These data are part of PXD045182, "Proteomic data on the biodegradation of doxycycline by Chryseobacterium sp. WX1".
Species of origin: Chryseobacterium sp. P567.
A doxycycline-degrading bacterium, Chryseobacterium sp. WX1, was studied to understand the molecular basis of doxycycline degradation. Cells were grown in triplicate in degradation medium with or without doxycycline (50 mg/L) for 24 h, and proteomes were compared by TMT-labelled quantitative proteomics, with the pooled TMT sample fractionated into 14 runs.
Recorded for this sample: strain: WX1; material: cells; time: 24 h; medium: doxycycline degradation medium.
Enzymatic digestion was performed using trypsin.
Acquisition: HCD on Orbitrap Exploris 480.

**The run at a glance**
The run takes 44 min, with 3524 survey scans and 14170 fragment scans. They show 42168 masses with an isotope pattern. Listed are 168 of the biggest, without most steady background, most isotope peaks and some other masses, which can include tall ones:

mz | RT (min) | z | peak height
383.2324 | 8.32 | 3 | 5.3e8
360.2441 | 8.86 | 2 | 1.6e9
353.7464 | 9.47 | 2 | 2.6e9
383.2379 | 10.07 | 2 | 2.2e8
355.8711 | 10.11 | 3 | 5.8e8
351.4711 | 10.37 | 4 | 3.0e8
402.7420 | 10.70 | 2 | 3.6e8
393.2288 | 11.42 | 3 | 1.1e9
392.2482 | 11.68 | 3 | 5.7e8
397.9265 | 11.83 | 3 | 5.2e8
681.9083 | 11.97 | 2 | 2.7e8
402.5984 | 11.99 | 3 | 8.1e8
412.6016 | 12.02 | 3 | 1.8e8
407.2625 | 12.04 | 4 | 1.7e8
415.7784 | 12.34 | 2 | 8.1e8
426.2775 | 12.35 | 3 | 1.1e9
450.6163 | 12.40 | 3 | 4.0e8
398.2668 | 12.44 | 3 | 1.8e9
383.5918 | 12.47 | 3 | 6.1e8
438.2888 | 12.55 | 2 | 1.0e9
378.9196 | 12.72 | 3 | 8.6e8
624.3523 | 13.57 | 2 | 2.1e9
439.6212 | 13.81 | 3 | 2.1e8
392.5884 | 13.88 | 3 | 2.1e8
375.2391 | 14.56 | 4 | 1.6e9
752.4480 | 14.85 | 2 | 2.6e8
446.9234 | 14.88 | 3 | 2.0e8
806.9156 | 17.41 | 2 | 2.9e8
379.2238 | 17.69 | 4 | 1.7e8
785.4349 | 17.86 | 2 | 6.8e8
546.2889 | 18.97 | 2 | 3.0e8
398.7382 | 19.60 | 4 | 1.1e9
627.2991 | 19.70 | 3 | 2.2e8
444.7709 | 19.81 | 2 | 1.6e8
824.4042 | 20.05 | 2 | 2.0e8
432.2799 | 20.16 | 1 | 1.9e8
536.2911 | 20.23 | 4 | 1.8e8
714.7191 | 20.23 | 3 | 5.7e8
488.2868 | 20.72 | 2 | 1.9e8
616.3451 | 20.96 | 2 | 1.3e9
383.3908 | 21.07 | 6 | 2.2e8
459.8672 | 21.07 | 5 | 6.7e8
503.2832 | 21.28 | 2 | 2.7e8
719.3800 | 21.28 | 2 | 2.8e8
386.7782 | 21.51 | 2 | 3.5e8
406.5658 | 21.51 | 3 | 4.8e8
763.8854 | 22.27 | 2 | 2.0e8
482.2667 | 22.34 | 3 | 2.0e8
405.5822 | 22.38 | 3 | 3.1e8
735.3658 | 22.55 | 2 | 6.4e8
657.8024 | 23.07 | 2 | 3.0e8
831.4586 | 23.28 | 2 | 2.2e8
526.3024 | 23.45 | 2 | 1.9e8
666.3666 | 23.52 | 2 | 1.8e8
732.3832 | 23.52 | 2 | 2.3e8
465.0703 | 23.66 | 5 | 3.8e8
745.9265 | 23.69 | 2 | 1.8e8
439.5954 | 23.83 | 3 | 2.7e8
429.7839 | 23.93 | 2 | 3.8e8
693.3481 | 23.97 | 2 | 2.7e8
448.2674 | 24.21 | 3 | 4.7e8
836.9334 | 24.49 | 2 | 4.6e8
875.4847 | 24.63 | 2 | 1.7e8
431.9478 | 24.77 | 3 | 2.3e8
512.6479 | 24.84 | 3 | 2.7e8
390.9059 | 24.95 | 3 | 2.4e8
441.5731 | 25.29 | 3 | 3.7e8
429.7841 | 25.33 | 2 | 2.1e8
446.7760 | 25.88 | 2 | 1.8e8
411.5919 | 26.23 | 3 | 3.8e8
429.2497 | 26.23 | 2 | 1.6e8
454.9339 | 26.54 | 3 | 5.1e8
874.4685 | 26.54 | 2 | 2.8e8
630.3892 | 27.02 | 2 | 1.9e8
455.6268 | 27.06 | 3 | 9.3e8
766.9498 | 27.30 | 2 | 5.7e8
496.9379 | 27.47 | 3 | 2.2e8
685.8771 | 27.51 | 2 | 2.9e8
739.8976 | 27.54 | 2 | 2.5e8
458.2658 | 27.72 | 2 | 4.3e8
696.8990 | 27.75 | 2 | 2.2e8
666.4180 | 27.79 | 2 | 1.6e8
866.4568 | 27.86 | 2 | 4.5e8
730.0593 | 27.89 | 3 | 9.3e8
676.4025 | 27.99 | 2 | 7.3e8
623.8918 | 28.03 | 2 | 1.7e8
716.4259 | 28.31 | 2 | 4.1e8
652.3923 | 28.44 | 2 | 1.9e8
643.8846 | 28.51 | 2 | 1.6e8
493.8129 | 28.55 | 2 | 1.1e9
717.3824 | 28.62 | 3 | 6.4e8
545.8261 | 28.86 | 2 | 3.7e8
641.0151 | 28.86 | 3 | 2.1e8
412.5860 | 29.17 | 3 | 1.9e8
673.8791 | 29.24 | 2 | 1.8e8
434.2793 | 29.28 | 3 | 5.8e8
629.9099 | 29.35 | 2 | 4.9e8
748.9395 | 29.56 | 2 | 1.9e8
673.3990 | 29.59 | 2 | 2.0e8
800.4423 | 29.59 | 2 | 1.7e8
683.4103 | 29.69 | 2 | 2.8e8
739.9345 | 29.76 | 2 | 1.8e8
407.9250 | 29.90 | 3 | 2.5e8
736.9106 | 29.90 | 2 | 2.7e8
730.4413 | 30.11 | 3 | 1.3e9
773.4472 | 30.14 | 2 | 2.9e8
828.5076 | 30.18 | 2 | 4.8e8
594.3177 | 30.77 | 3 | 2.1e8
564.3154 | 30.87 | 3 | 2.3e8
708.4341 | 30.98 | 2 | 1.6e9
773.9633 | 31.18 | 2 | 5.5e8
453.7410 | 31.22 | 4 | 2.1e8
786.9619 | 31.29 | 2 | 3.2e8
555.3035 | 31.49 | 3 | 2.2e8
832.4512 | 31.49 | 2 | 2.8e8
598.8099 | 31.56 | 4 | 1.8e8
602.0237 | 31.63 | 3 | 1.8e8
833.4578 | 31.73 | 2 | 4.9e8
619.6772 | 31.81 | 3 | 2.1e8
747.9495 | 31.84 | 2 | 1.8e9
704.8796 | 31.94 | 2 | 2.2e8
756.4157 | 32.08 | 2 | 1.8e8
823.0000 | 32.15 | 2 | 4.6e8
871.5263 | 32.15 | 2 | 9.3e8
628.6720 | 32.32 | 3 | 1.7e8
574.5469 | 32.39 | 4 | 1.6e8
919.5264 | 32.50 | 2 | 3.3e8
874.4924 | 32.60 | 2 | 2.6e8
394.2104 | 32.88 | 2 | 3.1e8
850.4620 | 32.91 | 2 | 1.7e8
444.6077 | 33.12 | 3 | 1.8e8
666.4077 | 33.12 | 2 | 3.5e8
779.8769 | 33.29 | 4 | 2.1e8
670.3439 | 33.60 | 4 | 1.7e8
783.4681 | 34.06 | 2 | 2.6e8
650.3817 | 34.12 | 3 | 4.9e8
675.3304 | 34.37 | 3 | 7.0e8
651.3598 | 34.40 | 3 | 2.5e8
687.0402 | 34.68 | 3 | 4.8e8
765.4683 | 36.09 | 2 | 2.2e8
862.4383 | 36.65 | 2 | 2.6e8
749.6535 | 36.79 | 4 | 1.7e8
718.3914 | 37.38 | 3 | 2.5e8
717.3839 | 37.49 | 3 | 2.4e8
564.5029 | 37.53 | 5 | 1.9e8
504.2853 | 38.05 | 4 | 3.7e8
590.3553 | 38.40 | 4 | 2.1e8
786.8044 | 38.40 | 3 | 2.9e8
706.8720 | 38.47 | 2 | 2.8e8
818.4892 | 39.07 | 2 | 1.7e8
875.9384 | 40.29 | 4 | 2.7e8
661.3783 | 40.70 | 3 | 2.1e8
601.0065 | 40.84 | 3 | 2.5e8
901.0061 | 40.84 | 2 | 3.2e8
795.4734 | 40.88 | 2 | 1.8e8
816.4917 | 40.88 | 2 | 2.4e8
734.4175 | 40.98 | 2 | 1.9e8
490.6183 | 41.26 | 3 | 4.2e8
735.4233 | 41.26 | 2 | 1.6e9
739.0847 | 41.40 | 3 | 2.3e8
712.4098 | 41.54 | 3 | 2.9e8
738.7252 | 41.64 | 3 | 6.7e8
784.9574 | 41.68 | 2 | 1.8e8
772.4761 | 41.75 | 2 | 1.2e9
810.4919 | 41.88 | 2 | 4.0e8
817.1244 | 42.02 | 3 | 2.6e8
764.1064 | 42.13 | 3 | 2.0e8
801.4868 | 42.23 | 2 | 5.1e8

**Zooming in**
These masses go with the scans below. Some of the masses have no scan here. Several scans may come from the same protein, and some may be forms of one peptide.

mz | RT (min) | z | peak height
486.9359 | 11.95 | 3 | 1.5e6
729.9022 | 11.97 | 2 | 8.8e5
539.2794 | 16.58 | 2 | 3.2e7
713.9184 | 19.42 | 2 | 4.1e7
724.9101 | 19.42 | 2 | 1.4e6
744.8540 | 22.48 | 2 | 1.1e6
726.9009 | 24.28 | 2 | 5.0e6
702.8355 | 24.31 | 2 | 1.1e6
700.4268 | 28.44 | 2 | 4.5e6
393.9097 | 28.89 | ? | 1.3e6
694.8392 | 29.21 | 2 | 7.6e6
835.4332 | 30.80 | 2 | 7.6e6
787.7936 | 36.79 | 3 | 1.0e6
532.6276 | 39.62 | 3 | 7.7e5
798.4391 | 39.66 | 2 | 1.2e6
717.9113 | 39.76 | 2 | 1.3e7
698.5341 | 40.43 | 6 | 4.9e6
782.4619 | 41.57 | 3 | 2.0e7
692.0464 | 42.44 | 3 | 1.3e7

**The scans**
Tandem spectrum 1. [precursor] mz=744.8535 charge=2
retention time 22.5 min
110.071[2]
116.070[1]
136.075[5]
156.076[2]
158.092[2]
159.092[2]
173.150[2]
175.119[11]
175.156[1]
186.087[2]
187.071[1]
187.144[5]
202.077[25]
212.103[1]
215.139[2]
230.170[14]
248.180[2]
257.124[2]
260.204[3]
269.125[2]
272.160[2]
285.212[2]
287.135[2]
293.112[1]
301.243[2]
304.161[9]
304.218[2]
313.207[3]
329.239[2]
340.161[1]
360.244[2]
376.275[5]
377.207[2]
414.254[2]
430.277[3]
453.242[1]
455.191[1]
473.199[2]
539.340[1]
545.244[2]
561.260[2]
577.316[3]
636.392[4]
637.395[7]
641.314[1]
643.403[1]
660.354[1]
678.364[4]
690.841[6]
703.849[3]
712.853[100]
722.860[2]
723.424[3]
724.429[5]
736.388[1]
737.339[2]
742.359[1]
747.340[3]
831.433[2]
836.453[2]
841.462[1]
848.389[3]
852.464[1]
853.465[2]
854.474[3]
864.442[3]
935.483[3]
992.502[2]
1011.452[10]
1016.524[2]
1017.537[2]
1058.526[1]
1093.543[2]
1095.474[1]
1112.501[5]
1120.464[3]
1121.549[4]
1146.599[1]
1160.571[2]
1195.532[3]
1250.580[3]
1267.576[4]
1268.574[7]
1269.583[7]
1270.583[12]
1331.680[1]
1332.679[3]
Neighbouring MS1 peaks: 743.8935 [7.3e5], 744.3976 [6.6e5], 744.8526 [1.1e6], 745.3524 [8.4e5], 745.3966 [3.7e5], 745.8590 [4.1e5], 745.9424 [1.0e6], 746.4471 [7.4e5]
Peaks accounted for:
| m/z | ion |
|---|---|
| 175.119 | y1 |
| 304.161 | y2 |
| 561.260 | y5 |
| 747.340 | y6 |
| 848.389 | y7 |
| 1011.452 | y8 |
| 1112.501 | y9 |
| 377.207 | b1 |
| 641.314 | b3 |
| 742.359 | b4 |
| 158.092 | y1-NH3 |
| 287.135 | y2-NH3 |
| 473.199 | y4-NH3 |
| 1095.474 | y9-NH3 |
| 414.254 | b2-CH4SO |
| 577.316 | b3-CH4SO |
| 678.364 | b4-CH4SO |
| 864.442 | b5-CH4SO |
| 935.483 | b6-CH4SO |
| 992.502 | b7-CH4SO |
| 1121.549 | b8-CH4SO |
| 1250.580 | b9-CH4SO |
| 712.853 | parent-CH4SO++ |
| 136.075 | imm Y |
| 159.092 | imm W |
| 230.170 | tag ion |
Leading candidate: [TMT6plex]-M[Oxidation]TYTWAGEER - secure, 99%

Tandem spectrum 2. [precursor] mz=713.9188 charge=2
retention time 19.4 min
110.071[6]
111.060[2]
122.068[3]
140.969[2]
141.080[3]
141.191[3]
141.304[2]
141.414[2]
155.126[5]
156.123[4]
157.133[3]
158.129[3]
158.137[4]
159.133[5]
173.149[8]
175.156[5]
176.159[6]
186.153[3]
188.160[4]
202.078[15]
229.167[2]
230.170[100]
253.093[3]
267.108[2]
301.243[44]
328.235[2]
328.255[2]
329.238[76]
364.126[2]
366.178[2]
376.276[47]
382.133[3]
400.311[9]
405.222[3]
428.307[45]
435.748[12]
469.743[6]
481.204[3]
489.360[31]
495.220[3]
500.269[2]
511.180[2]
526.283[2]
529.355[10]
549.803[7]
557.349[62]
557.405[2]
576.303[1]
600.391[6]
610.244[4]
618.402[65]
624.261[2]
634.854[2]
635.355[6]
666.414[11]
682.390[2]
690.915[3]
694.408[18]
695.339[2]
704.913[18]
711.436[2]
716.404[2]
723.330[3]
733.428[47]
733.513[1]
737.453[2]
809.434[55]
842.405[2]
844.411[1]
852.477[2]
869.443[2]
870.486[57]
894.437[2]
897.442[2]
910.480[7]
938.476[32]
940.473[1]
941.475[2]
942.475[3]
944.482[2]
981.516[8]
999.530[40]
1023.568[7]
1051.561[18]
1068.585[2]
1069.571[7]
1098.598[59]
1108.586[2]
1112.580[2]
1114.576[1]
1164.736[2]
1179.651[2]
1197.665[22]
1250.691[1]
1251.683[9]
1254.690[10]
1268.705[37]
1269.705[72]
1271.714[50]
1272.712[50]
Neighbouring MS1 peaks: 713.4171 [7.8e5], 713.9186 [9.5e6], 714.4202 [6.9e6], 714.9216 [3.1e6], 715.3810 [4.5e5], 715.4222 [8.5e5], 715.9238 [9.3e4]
Peaks accounted for:
| m/z | ion |
|---|---|
| 376.276 | y1 |
| 489.360 | y2 |
| 618.402 | y3 |
| 733.428 | y4 |
| 870.486 | y5 |
| 435.748 | y5++ |
| 999.530 | y6 |
| 500.269 | y6++ |
| 1098.598 | y7 |
| 549.803 | y7++ |
| 329.238 | b1 |
| 428.307 | b2 |
| 557.349 | b3 |
| 694.408 | b4 |
| 809.434 | b5 |
| 405.222 | b5++ |
| 938.476 | b6 |
| 469.743 | b6++ |
| 1051.561 | b7 |
| 526.283 | b7++ |
| 600.391 | y3-H2O |
| 716.404 | y4-NH3 |
| 852.477 | y5-H2O |
| 981.516 | y6-H2O |
| 301.243 | a1 |
| 400.311 | a2 |
| 529.355 | a3 |
| 666.414 | a4 |
| 910.480 | a6 |
| 1023.568 | a7 |
| 704.913 | parent-H2O++ |
| 253.093 | internal HD |
| 267.108 | internal EH |
| 364.126 | internal EHD-H2O |
| 366.178 | internal VEH |
| 382.133 | internal EHD |
| 481.204 | internal VEHD |
| 495.220 | internal HDEL |
| 511.180 | internal EHDE |
| 110.071 | imm H |
| 230.170 | tag ion |
Leading candidate: [TMT6plex]-VVEHDELK[TMT6plex] - secure, 99%

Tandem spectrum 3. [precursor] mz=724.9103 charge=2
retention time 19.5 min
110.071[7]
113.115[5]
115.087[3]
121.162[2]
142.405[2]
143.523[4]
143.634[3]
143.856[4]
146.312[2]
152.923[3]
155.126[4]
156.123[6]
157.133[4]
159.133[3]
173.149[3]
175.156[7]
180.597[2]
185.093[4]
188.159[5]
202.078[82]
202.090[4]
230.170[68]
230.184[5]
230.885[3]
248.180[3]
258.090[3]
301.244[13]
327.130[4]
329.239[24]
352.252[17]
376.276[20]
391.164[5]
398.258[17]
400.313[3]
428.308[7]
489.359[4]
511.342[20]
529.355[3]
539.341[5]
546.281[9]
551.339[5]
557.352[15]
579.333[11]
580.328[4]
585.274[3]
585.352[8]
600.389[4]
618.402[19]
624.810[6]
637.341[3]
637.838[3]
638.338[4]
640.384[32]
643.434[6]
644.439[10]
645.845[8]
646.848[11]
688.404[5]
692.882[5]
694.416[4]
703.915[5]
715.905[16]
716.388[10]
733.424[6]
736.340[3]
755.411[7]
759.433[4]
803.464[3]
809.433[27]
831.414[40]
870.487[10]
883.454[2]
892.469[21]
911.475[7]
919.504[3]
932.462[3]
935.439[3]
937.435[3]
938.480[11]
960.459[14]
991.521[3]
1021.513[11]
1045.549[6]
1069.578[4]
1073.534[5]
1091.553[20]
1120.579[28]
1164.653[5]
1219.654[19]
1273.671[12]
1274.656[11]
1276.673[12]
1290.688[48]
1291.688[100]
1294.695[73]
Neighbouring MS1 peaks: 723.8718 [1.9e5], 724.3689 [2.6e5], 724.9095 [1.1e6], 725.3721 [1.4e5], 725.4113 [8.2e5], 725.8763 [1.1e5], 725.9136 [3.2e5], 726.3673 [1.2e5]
Relative to scan 2, this peptide measures about 21.98 Da heavier. The peaks in common include scan 2's b1, b2, b3, y1, y2 and y3. Moved by the same mass: that scan's b5 to 831.414, b6 to 960.459, b7 to 1073.534, y4 to 755.411, y5 to 892.469.
Peaks accounted for:
| m/z | ion |
|---|---|
| 376.276 | y1 |
| 489.359 | y2 |
| 618.402 | y3 |
| 755.411 | y4 |
| 892.469 | y5 |
| 1021.513 | y6 |
| 1120.579 | y7 |
| 329.239 | b1 |
| 428.308 | b2 |
| 557.352 | b3 |
| 831.414 | b5 |
| 960.459 | b6 |
| 1073.534 | b7 |
| 600.389 | y3-H2O |
| 539.341 | b3-H2O |
| 301.244 | a1 |
| 400.313 | a2 |
| 529.355 | a3 |
| 932.462 | a6 |
| 1045.549 | a7 |
| 715.905 | parent-H2O++ |
| 110.071 | imm H |
| 230.170 | tag ion |
Leading candidate: [TMT6plex]-VVEHDELK[TMT6plex], carrying a sodium ion in place of a proton (+21.982 Da) at an undetermined site - probable, 90%

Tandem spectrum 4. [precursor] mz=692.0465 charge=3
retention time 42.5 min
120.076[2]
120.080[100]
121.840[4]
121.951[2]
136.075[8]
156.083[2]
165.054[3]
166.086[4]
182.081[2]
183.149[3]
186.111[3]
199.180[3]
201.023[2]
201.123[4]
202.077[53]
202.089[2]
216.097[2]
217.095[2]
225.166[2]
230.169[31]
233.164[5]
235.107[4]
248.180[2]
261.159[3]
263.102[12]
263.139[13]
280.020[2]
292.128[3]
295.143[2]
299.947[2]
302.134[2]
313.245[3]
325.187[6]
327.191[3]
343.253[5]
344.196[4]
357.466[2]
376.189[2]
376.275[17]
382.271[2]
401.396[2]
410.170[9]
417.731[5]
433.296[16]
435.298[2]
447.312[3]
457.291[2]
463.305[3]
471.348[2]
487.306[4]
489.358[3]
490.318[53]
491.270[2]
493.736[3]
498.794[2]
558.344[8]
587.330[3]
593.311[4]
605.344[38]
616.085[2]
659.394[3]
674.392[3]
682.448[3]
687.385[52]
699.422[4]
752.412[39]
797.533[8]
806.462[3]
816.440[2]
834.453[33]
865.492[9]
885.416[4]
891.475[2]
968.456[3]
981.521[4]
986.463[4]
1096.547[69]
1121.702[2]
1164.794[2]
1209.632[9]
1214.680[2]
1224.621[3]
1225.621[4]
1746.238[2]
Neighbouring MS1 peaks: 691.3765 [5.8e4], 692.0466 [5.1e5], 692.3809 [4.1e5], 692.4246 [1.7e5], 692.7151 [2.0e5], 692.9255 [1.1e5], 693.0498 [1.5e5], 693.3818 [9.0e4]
Peaks accounted for:
| m/z | ion |
|---|---|
| 376.275 | y1 |
| 433.296 | y2 |
| 490.318 | y3 |
| 605.344 | y4 |
| 752.412 | y5 |
| 865.492 | y6 |
| 343.253 | b1 |
| 487.306 | b3 |
| 558.344 | b4 |
| 687.385 | b5 |
| 834.453 | b6 |
| 981.521 | b7 |
| 1096.547 | b8 |
| 1209.632 | b9 |
| 587.330 | y4-H2O |
| 816.440 | b6-H2O |
| 659.394 | a5 |
| 806.462 | a6 |
| 216.097 | internal GSA |
| 233.164 | internal LF-CO |
| 235.107 | internal FD-CO |
| 261.159 | internal LF |
| 263.102 | internal FD |
| 295.143 | internal FF |
| 410.170 | internal FFD |
| 120.080 | imm F |
| 230.169 | tag ion |
Leading candidate: [TMT6plex]-IGSAEFFDILFDGGK[TMT6plex] - secure, 99%

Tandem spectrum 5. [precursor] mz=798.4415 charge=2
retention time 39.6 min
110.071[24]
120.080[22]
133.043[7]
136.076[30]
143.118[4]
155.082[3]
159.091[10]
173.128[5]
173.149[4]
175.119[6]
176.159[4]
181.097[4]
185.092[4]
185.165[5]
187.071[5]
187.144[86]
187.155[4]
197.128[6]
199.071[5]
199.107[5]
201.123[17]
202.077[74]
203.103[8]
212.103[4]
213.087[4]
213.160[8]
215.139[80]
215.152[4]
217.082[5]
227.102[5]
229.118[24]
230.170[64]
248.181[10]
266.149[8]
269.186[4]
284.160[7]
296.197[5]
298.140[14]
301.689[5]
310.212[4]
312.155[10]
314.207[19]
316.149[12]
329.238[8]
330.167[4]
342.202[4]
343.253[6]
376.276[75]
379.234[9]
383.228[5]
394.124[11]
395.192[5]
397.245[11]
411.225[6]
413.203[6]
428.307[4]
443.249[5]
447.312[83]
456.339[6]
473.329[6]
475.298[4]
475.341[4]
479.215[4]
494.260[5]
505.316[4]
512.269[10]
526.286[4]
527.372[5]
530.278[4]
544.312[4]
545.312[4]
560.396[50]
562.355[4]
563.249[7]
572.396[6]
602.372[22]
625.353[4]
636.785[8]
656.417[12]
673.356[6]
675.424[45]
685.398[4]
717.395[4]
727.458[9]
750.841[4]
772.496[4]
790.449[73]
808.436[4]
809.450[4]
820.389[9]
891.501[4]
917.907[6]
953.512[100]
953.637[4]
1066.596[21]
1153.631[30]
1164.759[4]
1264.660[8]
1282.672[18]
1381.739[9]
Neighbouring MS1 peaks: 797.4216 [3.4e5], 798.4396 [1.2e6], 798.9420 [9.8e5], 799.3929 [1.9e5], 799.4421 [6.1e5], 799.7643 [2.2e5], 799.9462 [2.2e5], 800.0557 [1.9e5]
Peaks accounted for:
| m/z | ion |
|---|---|
| 376.276 | y1 |
| 447.312 | y2 |
| 560.396 | y3 |
| 675.424 | y4 |
| 790.449 | y5 |
| 953.512 | y6 |
| 1066.596 | y7 |
| 1153.631 | y8 |
| 1282.672 | y9 |
| 1381.739 | y10 |
| 215.139 | b2 |
| 314.207 | b3 |
| 443.249 | b4 |
| 530.278 | b5 |
| 1264.660 | y9-H2O |
| 197.128 | b2-H2O |
| 296.197 | b3-H2O |
| 512.269 | b5-H2O |
| 625.353 | b6-H2O |
| 187.144 | a2 |
| 173.128 | internal SL-CO |
| 185.165 | internal LV-CO |
| 199.071 | internal ES-H2O |
| 201.123 | internal SL |
| 213.160 | internal LV |
| 217.082 | internal ES |
| 229.118 | internal VE |
| 298.140 | internal VES-H2O |
| 312.155 | internal ESL-H2O |
| 316.149 | internal VES |
| 330.167 | internal ESL |
| 342.202 | internal LVE |
| 394.124 | internal YDD |
| 479.215 | internal SLYD |
| 136.076 | imm Y |
| 230.170 | tag ion |
Leading candidate: TLVESLYDDIAK[TMT6plex] - secure, 99%

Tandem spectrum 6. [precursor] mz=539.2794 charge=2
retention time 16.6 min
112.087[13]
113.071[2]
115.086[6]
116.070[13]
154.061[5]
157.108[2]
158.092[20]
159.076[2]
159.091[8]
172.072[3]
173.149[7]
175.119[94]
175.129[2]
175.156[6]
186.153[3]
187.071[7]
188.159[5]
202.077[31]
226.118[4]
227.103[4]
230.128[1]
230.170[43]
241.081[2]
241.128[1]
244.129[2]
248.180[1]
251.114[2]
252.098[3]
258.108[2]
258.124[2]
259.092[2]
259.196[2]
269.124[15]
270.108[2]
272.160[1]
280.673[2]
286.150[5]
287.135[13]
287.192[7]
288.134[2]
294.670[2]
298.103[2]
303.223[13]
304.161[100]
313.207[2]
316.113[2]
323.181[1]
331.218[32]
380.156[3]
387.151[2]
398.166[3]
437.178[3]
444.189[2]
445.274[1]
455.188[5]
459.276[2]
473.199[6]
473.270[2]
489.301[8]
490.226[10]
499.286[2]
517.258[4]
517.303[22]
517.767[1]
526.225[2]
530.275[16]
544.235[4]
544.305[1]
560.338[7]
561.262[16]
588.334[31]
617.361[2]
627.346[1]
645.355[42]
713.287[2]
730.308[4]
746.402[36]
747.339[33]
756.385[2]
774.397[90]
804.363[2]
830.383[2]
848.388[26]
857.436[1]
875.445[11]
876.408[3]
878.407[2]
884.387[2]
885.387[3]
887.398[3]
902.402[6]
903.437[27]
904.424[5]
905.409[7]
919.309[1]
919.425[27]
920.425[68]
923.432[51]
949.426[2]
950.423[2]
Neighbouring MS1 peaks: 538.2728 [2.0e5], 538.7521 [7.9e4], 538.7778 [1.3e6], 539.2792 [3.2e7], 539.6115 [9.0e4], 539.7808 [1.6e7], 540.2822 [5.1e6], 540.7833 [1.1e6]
Against scan 1, this peptide measures about 411.15 Da lighter. Shared peaks include that scan's y1, y2, y5 and y6. Shifted by that mass: that scan's b4 to 331.218 (b1 here).
Peaks accounted for:
| m/z | ion |
|---|---|
| 175.119 | y1 |
| 304.161 | y2 |
| 490.226 | y4 |
| 561.262 | y5 |
| 747.339 | y6 |
| 331.218 | b1 |
| 588.334 | b3 |
| 645.355 | b4 |
| 774.397 | b5 |
| 903.437 | b6 |
| 157.108 | y1-H2O |
| 158.092 | y1-NH3 |
| 286.150 | y2-H2O |
| 287.135 | y2-NH3 |
| 473.199 | y4-NH3 |
| 544.235 | y5-NH3 |
| 730.308 | y6-NH3 |
| 499.286 | b2-H2O |
| 627.346 | b4-H2O |
| 756.385 | b5-H2O |
| 303.223 | a1 |
| 489.301 | a2 |
| 560.338 | a3 |
| 617.361 | a4 |
| 746.402 | a5 |
| 875.445 | a6 |
| 530.275 | parent-H2O++ |
| 159.076 | internal GE-CO |
| 187.071 | internal GE |
| 230.128 | internal WA-CO |
| 241.081 | internal EE-H2O |
| 258.108 | internal AGE |
| 258.124 | internal WA |
| 259.092 | internal EE |
| 298.103 | internal GEE-H2O |
| 316.113 | internal GEE |
| 387.151 | internal AGEE |
| 444.189 | internal WAGE |
| 112.087 | imm R-NH3 |
| 159.091 | imm W |
| 230.170 | tag ion |
Leading candidate: [TMT6plex]-TWAGEER - secure, 99%

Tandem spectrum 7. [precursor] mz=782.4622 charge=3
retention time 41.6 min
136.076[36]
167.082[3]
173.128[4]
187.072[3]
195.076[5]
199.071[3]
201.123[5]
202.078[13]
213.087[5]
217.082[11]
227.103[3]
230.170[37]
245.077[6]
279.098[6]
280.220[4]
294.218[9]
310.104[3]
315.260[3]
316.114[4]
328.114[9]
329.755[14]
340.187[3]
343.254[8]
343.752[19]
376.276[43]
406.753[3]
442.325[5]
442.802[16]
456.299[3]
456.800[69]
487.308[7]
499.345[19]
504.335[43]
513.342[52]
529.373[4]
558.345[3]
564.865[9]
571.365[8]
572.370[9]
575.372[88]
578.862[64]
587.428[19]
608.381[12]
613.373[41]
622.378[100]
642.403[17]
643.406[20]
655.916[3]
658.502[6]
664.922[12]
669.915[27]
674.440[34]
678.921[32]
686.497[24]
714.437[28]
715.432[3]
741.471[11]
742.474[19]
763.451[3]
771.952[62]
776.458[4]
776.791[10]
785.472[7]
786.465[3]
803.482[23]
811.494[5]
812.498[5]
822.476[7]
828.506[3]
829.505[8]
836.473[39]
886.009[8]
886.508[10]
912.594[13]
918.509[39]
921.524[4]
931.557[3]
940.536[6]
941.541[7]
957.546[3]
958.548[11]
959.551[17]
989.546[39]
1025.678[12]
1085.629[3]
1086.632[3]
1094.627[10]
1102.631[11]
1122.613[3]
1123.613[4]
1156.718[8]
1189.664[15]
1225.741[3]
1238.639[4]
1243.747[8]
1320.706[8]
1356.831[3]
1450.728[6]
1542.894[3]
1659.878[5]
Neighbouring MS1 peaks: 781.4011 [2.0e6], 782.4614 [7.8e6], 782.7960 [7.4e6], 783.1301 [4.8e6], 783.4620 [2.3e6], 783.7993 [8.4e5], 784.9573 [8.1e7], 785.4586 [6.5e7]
Peaks accounted for:
| m/z | ion |
|---|---|
| 376.276 | y1 |
| 504.335 | y2 |
| 575.372 | y3 |
| 674.440 | y4 |
| 803.482 | y5 |
| 918.509 | y6 |
| 989.546 | y7 |
| 1102.631 | y8 |
| 1189.664 | y9 |
| 1320.706 | y10 |
| 1659.878 | y13 |
| 587.428 | b1 |
| 294.218 | b1++ |
| 686.497 | b2 |
| 343.752 | b2++ |
| 912.594 | b4 |
| 456.800 | b4++ |
| 1025.678 | b5 |
| 513.342 | b5++ |
| 1156.718 | b6 |
| 578.862 | b6++ |
| 1243.747 | b7 |
| 622.378 | b7++ |
| 1356.831 | b8 |
| 678.921 | b8++ |
| 714.437 | b9++ |
| 1542.894 | b10 |
| 771.952 | b10++ |
| 836.473 | b11++ |
| 886.009 | b12++ |
| 921.524 | b13++ |
| 487.308 | y2-NH3 |
| 558.345 | y3-NH3 |
| 785.472 | y5-H2O |
| 1225.741 | b7-H2O |
| 613.373 | b7-H2O++ |
| 669.915 | b8-H2O++ |
| 658.502 | a2 |
| 776.458 | parent-H2O+++ |
| 776.791 | parent-NH3+++ |
| 173.128 | internal SL-CO |
| 187.072 | internal AD |
| 201.123 | internal SL |
| 217.082 | internal DE-CO |
| 227.103 | internal PE |
| 245.077 | internal DE |
| 316.114 | internal ADE |
| 340.187 | internal PEI |
| 230.170 | tag ion |
| 886.508 | b12++ isotope |
Leading candidate: [TMT6plex]-K[TMT6plex]VPEIMSLADEVAQK[TMT6plex] - secure, 99%

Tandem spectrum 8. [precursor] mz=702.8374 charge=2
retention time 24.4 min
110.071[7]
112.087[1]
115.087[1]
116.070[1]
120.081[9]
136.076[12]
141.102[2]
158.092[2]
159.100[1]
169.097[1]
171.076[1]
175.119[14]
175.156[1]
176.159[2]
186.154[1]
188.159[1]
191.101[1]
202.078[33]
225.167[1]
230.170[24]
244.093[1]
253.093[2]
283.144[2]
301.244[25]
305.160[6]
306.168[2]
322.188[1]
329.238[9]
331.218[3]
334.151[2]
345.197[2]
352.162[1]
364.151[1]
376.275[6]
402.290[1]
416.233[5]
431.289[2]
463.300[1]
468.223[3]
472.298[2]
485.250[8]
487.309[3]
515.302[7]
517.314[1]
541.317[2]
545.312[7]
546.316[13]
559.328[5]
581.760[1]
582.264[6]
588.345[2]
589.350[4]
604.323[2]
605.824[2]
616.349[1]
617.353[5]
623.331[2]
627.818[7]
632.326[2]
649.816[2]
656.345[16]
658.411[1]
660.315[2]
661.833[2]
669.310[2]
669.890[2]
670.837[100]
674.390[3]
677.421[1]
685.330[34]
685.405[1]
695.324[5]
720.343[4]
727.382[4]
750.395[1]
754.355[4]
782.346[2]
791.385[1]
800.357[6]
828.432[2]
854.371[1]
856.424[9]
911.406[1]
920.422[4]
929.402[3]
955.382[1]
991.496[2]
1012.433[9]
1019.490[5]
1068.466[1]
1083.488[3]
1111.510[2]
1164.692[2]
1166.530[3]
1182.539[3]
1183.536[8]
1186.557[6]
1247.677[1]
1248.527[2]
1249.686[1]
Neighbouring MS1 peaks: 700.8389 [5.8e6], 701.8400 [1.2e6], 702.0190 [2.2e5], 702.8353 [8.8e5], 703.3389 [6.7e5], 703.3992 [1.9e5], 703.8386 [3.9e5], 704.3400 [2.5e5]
Peaks accounted for:
| m/z | ion |
|---|---|
| 175.119 | y1 |
| 322.188 | y2 |
| 485.250 | y3 |
| 685.330 | y5 |
| 800.357 | y6 |
| 929.402 | y7 |
| 329.238 | b1 |
| 720.343 | b4 |
| 791.385 | b5 |
| 920.422 | b6 |
| 1083.488 | b7 |
| 158.092 | y1-NH3 |
| 305.160 | y2-NH3 |
| 468.223 | y3-NH3 |
| 782.346 | y6-H2O |
| 1012.433 | y8-CH4SO |
| 541.317 | b3-CH4SO |
| 656.345 | b4-CH4SO |
| 727.382 | b5-CH4SO |
| 856.424 | b6-CH4SO |
| 1019.490 | b7-CH4SO |
| 301.244 | a1 |
| 670.837 | parent-CH4SO++ |
| 364.151 | internal AEY |
| 112.087 | imm R-NH3 |
| 120.081 | imm F |
| 136.076 | imm Y |
| 230.170 | tag ion |
Leading candidate: [TMT6plex]-VM[Oxidation]EN[Deamidated]AEYFR - secure, 99%

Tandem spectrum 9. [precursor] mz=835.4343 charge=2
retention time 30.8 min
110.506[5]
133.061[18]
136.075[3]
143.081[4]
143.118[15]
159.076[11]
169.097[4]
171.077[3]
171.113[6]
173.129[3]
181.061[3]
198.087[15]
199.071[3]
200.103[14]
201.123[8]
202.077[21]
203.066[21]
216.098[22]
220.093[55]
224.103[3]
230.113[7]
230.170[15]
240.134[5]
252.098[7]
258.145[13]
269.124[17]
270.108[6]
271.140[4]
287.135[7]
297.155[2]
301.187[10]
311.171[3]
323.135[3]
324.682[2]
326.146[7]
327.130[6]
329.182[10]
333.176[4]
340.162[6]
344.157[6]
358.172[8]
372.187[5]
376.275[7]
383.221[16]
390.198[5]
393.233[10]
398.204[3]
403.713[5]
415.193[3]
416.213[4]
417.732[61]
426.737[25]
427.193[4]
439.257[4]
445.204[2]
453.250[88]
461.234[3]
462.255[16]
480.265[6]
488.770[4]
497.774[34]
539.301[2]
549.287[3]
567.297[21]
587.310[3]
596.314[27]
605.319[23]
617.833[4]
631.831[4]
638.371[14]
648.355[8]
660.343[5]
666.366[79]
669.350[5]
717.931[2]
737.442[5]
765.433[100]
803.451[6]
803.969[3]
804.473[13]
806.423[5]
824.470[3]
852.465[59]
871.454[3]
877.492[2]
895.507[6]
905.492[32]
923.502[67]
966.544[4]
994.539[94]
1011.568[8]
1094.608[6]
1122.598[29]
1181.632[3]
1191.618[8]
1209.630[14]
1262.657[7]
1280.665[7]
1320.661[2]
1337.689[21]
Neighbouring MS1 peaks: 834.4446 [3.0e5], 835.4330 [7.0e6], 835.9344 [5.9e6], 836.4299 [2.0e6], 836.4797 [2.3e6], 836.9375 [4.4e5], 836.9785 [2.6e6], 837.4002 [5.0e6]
Peaks accounted for:
| m/z | ion |
|---|---|
| 133.061 | y1 |
| 220.093 | y2 |
| 333.176 | y3 |
| 390.198 | y4 |
| 461.234 | y5 |
| 393.233 | b1 |
| 480.265 | b2 |
| 567.297 | b3 |
| 666.366 | b4 |
| 765.433 | b5 |
| 852.465 | b6 |
| 923.502 | b7 |
| 994.539 | b8 |
| 1122.598 | b9 |
| 1209.630 | b10 |
| 1280.665 | b11 |
| 1337.689 | b12 |
| 203.066 | y2-NH3 |
| 372.187 | y4-H2O |
| 462.255 | b2-H2O |
| 549.287 | b3-H2O |
| 648.355 | b4-H2O |
| 905.492 | b7-H2O |
| 1191.618 | b10-H2O |
| 1262.657 | b11-H2O |
| 1320.661 | b12-NH3 |
| 539.301 | a3 |
| 638.371 | a4 |
| 737.442 | a5 |
| 824.470 | a6 |
| 895.507 | a7 |
| 966.544 | a8 |
| 1094.608 | a9 |
| 1181.632 | a10 |
| 143.081 | internal AA |
| 143.118 | internal GI-CO |
| 159.076 | internal SA |
| 171.113 | internal GI |
| 173.129 | internal IS-CO |
| 198.087 | internal QS-H2O |
| 200.103 | internal AQ |
| 201.123 | internal IS |
| 216.098 | internal QS |
| 230.113 | internal SAA |
| 240.134 | internal VSA-H2O |
| 258.145 | internal VSA |
| 269.124 | internal AQS-H2O |
| 271.140 | internal AAQ |
| 287.135 | internal AQS |
| 329.182 | internal VSAA |
| 344.157 | internal QSAG |
| 358.172 | internal SAAQ |
| 136.075 | imm Y |
| 230.170 | tag ion |
Leading candidate: [TMT6plex]-YSSVVSAAQSAGISN - secure, 99%

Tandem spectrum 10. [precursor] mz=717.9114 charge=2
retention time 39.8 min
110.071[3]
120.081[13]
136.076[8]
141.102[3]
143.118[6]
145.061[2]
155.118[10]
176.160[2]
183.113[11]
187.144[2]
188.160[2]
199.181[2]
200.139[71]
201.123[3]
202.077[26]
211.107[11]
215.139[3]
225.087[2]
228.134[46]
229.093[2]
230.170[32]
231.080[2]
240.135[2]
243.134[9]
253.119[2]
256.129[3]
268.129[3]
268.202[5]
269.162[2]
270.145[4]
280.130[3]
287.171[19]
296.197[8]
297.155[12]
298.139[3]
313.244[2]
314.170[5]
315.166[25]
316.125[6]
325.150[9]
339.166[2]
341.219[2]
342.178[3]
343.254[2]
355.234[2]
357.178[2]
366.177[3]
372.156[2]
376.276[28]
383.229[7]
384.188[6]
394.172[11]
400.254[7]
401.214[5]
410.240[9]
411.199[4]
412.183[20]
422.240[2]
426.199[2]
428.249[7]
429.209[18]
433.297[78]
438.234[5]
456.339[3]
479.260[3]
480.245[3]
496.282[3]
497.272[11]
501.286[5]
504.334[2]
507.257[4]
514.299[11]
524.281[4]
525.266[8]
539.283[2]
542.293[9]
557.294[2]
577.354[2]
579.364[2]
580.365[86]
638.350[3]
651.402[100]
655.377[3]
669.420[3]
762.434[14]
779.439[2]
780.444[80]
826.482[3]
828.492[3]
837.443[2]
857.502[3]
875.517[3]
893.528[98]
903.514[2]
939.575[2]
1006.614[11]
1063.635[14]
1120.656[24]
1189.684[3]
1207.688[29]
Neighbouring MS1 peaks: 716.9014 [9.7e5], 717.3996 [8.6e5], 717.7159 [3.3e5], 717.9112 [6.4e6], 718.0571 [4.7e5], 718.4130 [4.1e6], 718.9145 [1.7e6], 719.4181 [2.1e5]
Peaks accounted for:
| m/z | ion |
|---|---|
| 376.276 | y1 |
| 433.297 | y2 |
| 580.365 | y3 |
| 651.402 | y4 |
| 780.444 | y5 |
| 893.528 | y6 |
| 1006.614 | y7 |
| 1063.635 | y8 |
| 1120.656 | y9 |
| 1207.688 | y10 |
| 228.134 | b2 |
| 315.166 | b3 |
| 429.209 | b5 |
| 542.293 | b6 |
| 655.377 | b7 |
| 762.434 | y5-H2O |
| 875.517 | y6-H2O |
| 1189.684 | y10-H2O |
| 211.107 | b2-NH3 |
| 297.155 | b3-H2O |
| 298.139 | b3-NH3 |
| 411.199 | b5-H2O |
| 412.183 | b5-NH3 |
| 524.281 | b6-H2O |
| 525.266 | b6-NH3 |
| 638.350 | b7-NH3 |
| 837.443 | b9-H2O |
| 200.139 | a2 |
| 287.171 | a3 |
| 401.214 | a5 |
| 514.299 | a6 |
| 145.061 | internal SG |
| 183.113 | internal LS-H2O |
| 201.123 | internal LS |
| 215.139 | internal LE-CO |
| 243.134 | internal LE |
| 314.170 | internal LEA |
| 341.219 | internal GGIL |
| 120.081 | imm F |
| 230.170 | tag ion |
Leading candidate: NLSGGILEAFGK[TMT6plex] - secure, 99%

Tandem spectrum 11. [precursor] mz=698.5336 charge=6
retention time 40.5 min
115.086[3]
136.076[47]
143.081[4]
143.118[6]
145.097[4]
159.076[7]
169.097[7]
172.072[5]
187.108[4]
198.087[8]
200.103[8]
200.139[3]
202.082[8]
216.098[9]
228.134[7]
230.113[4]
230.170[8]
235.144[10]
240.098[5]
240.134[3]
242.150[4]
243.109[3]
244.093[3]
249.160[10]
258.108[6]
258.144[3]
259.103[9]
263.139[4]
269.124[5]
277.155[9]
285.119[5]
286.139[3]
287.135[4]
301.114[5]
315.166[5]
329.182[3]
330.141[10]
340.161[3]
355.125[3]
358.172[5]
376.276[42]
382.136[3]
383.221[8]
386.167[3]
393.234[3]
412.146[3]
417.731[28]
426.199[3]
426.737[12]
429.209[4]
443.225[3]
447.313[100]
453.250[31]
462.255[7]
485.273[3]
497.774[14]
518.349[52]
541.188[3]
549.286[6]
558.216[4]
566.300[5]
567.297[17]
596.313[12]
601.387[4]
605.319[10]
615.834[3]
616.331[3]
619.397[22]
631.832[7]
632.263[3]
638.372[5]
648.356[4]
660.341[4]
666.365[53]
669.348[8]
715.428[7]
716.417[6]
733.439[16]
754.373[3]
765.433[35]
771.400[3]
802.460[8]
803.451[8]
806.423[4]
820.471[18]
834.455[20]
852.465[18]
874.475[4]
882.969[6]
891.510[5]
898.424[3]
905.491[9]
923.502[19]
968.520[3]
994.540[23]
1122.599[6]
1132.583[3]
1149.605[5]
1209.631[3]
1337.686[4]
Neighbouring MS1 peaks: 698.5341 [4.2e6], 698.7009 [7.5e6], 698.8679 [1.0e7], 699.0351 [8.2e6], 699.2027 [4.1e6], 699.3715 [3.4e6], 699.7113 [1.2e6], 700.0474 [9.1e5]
Compared with scan 9, the neutral mass is about 2516.30 Da heavier. Recurring here: scan 9's b4, b5, b6, b7, b8, b9, b10 and b12.
Peaks accounted for:
| m/z | ion |
|---|---|
| 376.276 | y1 |
| 447.313 | y2 |
| 518.349 | y3 |
| 619.397 | y4 |
| 733.439 | y5 |
| 820.471 | y6 |
| 891.510 | y7 |
| 1149.605 | y10 |
| 393.234 | b1 |
| 567.297 | b3 |
| 666.365 | b4 |
| 765.433 | b5 |
| 852.465 | b6 |
| 923.502 | b7 |
| 994.540 | b8 |
| 1122.599 | b9 |
| 1209.631 | b10 |
| 1337.686 | b12 |
| 601.387 | y4-H2O |
| 715.428 | y5-H2O |
| 716.417 | y5-NH3 |
| 802.460 | y6-H2O |
| 803.451 | y6-NH3 |
| 874.475 | y7-NH3 |
| 1132.583 | y10-NH3 |
| 566.300 | y10-H2O++ |
| 615.834 | y11-H2O++ |
| 616.331 | y11-NH3++ |
| 462.255 | b2-H2O |
| 549.286 | b3-H2O |
| 648.356 | b4-H2O |
| 834.455 | b6-H2O |
| 638.372 | a4 |
| 115.086 | internal AA-CO |
| 143.081 | internal AA |
| 159.076 | internal SA |
| 169.097 | internal SV-H2O |
| 172.072 | internal GN |
| 187.108 | internal SV |
| 198.087 | internal QS-H2O |
| 200.103 | internal AQ |
| 200.139 | internal NL-CO |
| 202.082 | internal SN |
| 216.098 | internal QS |
| 228.134 | internal NL |
| 230.113 | internal SAA |
| 235.144 | internal YV-CO |
| 240.098 | internal QE-H2O |
| 240.134 | internal VSA-H2O |
| 242.150 | internal LQ |
| 243.109 | internal GNA |
| 244.093 | internal QD |
| 249.160 | internal LY-CO |
| 258.108 | internal QE |
| 258.144 | internal VSA |
| 259.103 | internal SGN |
| 263.139 | internal YV |
| 269.124 | internal AQS-H2O |
| 277.155 | internal LY |
| 286.139 | internal DGI |
| 287.135 | internal AQS |
| 301.114 | internal QDG |
| 315.166 | internal ISN |
| 329.182 | internal VSAA |
| 330.141 | internal SGNA |
| 358.172 | internal SAAQ |
| 386.167 | internal QEQ |
| 443.225 | internal SNLQ |
| 136.076 | imm Y |
| 230.170 | tag ion |
Leading candidate: [TMT6plex]-YSSVVSAAQSAGISNLQVQEQDGILYVSGNASNTAAK[TMT6plex] - secure, 99%

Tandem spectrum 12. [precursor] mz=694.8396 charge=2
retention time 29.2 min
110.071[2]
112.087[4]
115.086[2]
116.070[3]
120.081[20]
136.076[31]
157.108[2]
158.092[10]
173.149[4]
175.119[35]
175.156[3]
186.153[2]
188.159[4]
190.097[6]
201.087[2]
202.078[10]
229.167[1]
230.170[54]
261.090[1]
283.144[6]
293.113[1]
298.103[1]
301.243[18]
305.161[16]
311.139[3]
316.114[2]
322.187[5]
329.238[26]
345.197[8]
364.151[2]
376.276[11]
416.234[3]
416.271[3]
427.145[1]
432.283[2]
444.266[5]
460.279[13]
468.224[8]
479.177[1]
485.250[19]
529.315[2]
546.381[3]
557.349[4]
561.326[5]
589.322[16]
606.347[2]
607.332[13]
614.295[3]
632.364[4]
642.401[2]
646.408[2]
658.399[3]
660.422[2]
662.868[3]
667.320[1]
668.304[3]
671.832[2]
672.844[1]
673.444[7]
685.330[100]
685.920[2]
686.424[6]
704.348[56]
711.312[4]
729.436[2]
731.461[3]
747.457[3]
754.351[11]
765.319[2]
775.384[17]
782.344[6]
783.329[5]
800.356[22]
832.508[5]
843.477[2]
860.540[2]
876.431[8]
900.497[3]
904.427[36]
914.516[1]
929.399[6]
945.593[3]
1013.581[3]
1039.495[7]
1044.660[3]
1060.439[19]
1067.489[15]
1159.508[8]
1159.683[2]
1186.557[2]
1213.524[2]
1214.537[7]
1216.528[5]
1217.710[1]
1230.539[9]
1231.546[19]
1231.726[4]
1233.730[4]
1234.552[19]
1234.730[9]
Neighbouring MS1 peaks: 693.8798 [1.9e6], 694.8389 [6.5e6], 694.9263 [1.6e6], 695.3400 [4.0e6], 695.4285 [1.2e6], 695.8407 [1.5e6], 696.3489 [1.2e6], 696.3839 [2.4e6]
Against scan 8, the neutral mass is about 16.00 Da lighter. Recurring here: scan 8's b1, y1, y2, y3, y5, y6 and y7. Moved by the same mass: that scan's b4 to 704.348, b5 to 775.384, b6 to 904.427, b7 to 1067.489.
Peaks accounted for:
| m/z | ion |
|---|---|
| 175.119 | y1 |
| 322.187 | y2 |
| 485.250 | y3 |
| 614.295 | y4 |
| 685.330 | y5 |
| 800.356 | y6 |
| 929.399 | y7 |
| 1060.439 | y8 |
| 329.238 | b1 |
| 460.279 | b2 |
| 589.322 | b3 |
| 704.348 | b4 |
| 775.384 | b5 |
| 904.427 | b6 |
| 1067.489 | b7 |
| 157.108 | y1-H2O |
| 158.092 | y1-NH3 |
| 305.161 | y2-NH3 |
| 468.224 | y3-NH3 |
| 667.320 | y5-H2O |
| 668.304 | y5-NH3 |
| 782.344 | y6-H2O |
| 783.329 | y6-NH3 |
| 301.243 | a1 |
| 432.283 | a2 |
| 561.326 | a3 |
| 876.431 | a6 |
| 1039.495 | a7 |
| 201.087 | internal AE |
| 261.090 | internal ME |
| 283.144 | internal YF-CO |
| 293.113 | internal EY |
| 298.103 | internal EN[Deamidated]A-H2O |
| 311.139 | internal YF |
| 316.114 | internal EN[Deamidated]A |
| 364.151 | internal AEY |
| 479.177 | internal N[Deamidated]AEY |
| 112.087 | imm R-NH3 |
| 120.081 | imm F |
| 136.076 | imm Y |
| 230.170 | tag ion |
Leading candidate: [TMT6plex]-VMEN[Deamidated]AEYFR - secure, 99%

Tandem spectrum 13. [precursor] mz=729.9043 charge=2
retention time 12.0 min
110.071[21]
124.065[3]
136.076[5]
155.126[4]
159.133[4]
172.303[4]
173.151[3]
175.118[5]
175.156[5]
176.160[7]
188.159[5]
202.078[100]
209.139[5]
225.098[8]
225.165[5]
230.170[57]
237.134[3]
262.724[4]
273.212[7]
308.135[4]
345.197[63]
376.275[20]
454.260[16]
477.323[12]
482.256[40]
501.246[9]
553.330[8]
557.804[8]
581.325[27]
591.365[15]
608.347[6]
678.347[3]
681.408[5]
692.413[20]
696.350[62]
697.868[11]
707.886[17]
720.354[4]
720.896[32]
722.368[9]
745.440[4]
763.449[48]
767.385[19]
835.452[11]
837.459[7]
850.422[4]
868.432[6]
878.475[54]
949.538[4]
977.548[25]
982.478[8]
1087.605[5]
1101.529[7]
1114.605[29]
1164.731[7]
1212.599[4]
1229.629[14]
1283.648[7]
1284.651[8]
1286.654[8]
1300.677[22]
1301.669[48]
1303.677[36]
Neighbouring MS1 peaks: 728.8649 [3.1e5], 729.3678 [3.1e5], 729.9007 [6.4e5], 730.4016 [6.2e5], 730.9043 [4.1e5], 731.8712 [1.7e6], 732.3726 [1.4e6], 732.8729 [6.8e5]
Peaks accounted for:
| m/z | ion |
|---|---|
| 376.275 | y1 |
| 477.323 | y2 |
| 591.365 | y3 |
| 692.413 | y4 |
| 763.449 | y5 |
| 878.475 | y6 |
| 977.548 | y7 |
| 1114.605 | y8 |
| 557.804 | y8++ |
| 345.197 | b1 |
| 482.256 | b2 |
| 581.325 | b3 |
| 696.350 | b4 |
| 767.385 | b5 |
| 868.432 | b6 |
| 982.478 | b7 |
| 745.440 | y5-H2O |
| 850.422 | b6-H2O |
| 454.260 | a2 |
| 553.330 | a3 |
| 720.896 | parent-H2O++ |
| 209.139 | internal HV-CO |
| 237.134 | internal HV |
| 110.071 | imm H |
| 230.170 | tag ion |
Leading candidate: [TMT6plex]-DHVDATNTK[TMT6plex] - secure, 99%

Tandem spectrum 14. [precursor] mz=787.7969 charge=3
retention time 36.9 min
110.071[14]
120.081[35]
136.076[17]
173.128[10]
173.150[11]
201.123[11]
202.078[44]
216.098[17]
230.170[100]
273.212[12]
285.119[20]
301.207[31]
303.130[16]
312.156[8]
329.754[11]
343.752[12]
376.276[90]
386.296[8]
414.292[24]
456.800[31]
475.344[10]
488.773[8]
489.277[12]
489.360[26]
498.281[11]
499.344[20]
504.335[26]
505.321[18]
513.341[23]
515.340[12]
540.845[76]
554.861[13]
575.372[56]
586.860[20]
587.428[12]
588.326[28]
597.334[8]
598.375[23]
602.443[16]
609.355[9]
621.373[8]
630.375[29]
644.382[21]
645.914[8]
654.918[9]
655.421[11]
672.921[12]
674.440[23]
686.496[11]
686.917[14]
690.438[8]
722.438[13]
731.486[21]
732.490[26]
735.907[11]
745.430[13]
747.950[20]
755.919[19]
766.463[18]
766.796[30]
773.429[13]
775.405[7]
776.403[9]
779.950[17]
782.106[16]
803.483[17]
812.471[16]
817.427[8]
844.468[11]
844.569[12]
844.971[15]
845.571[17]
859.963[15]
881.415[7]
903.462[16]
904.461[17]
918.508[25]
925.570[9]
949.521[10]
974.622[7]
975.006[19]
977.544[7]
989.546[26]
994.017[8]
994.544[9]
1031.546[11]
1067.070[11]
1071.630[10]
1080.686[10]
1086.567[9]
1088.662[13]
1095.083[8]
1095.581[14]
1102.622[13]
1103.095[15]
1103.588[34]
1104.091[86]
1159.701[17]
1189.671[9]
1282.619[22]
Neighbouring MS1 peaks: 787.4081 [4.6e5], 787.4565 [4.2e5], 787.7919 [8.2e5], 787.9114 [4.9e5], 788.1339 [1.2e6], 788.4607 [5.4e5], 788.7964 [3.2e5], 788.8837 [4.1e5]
Relative to scan 7, the neutral mass is about 16.00 Da heavier. Shared peaks include that scan's y2, y3, y4, y5, y6, y7, y8 and y9. Shifted by that mass, divided by the ion's charge: that scan's b6++ to 586.860, b7++ to 630.375, b8++ to 686.917, b9++ to 722.438, b10++ to 779.950.
Peaks accounted for:
| m/z | ion |
|---|---|
| 376.276 | y1 |
| 504.335 | y2 |
| 575.372 | y3 |
| 674.440 | y4 |
| 803.483 | y5 |
| 918.508 | y6 |
| 989.546 | y7 |
| 1102.622 | y8 |
| 1189.671 | y9 |
| 587.428 | b1 |
| 686.496 | b2 |
| 343.752 | b2++ |
| 456.800 | b4++ |
| 513.341 | b5++ |
| 586.860 | b6++ |
| 630.375 | b7++ |
| 686.917 | b8++ |
| 722.438 | b9++ |
| 779.950 | b10++ |
| 844.468 | b11++ |
| 621.373 | b7-H2O++ |
| 766.463 | parent-CH4SO+++ |
| 230.170 | tag ion |
| 766.796 | parent-CH4SO+++ isotope |
| 844.971 | b11++ isotope |
Leading candidate: [TMT6plex]-K[TMT6plex]VPEIM[Oxidation]SLADEVAQK[TMT6plex] - secure, 99%

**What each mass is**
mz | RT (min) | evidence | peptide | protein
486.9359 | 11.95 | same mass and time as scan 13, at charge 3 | [TMT6plex]-DHVDATNTK[TMT6plex] | NTF2-like N-terminal transpeptidase (A0A411DRM0)
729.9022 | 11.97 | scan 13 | [TMT6plex]-DHVDATNTK[TMT6plex] | NTF2-like N-terminal transpeptidase (A0A411DRM0)
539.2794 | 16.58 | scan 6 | [TMT6plex]-TWAGEER | N-acetyltransferase (A0A411DTY9)
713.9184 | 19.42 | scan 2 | [TMT6plex]-VVEHDELK[TMT6plex] | accD
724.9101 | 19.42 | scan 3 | [TMT6plex]-VVEHDELK[TMT6plex] with a sodium ion in place of a proton (+21.982 Da) (unlocalised) | accD
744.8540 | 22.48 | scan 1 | [TMT6plex]-M[Oxidation]TYTWAGEER | N-acetyltransferase (A0A411DTY9)
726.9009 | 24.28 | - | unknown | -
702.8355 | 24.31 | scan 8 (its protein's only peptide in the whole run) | [TMT6plex]-VM[Oxidation]EN[Deamidated]AEYFR | kbl (rests on one peptide)
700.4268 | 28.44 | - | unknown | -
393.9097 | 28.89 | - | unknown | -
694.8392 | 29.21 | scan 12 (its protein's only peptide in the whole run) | [TMT6plex]-VMEN[Deamidated]AEYFR | kbl (rests on one peptide)
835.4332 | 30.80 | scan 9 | [TMT6plex]-YSSVVSAAQSAGISN | SH3 domain-containing protein (A0A411DJK0)
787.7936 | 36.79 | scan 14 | [TMT6plex]-K[TMT6plex]VPEIM[Oxidation]SLADEVAQK[TMT6plex] | NTF2-like N-terminal transpeptidase (A0A411DRM0)
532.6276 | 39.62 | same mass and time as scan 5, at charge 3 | TLVESLYDDIAK[TMT6plex] | TonB-dependent receptor (A0A411DQR5)
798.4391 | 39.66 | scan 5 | TLVESLYDDIAK[TMT6plex] | TonB-dependent receptor (A0A411DQR5)
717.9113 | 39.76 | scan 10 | NLSGGILEAFGK[TMT6plex] | TonB-dependent receptor (A0A411DQR5)
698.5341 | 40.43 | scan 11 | [TMT6plex]-YSSVVSAAQSAGISNLQVQEQDGILYVSGNASNTAAK[TMT6plex] | SH3 domain-containing protein (A0A411DJK0)
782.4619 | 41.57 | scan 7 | [TMT6plex]-K[TMT6plex]VPEIMSLADEVAQK[TMT6plex] | NTF2-like N-terminal transpeptidase (A0A411DRM0)
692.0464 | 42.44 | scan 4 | [TMT6plex]-IGSAEFFDILFDGGK[TMT6plex] | accD

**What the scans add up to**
- Scans 1 and 6: 2 peptides of N-acetyltransferase (EU348_15300, A0A411DTY9, Chryseobacterium indologenes). These scans cover residues 26-35 of its 94 residues.
- Scans 2, 3 and 4: 2 peptides of Acetyl-coenzyme A carboxylase carboxyl transferase subunit beta (accD, A0AAD1DWL6, Chryseobacterium indologenes). These scans cover residues 36-43 and 58-72 of its 284 residues.
- Scans 5 and 10: 2 peptides of TonB-dependent receptor (EU348_16360, A0A411DQR5, Chryseobacterium indologenes). These scans cover residues 177-188 and 359-370 of its 475 residues.
- Scans 7, 13 and 14: 2 peptides of NTF2-like N-terminal transpeptidase (EU348_18255, A0A411DRM0, Chryseobacterium indologenes). These scans cover residues 21-29 and 82-96 of its 399 residues.
- Scans 9 and 11: 2 peptides of SH3 domain-containing protein (EU348_04815, A0A411DJK0, Chryseobacterium indologenes). These scans cover residues 8-44 of its 139 residues.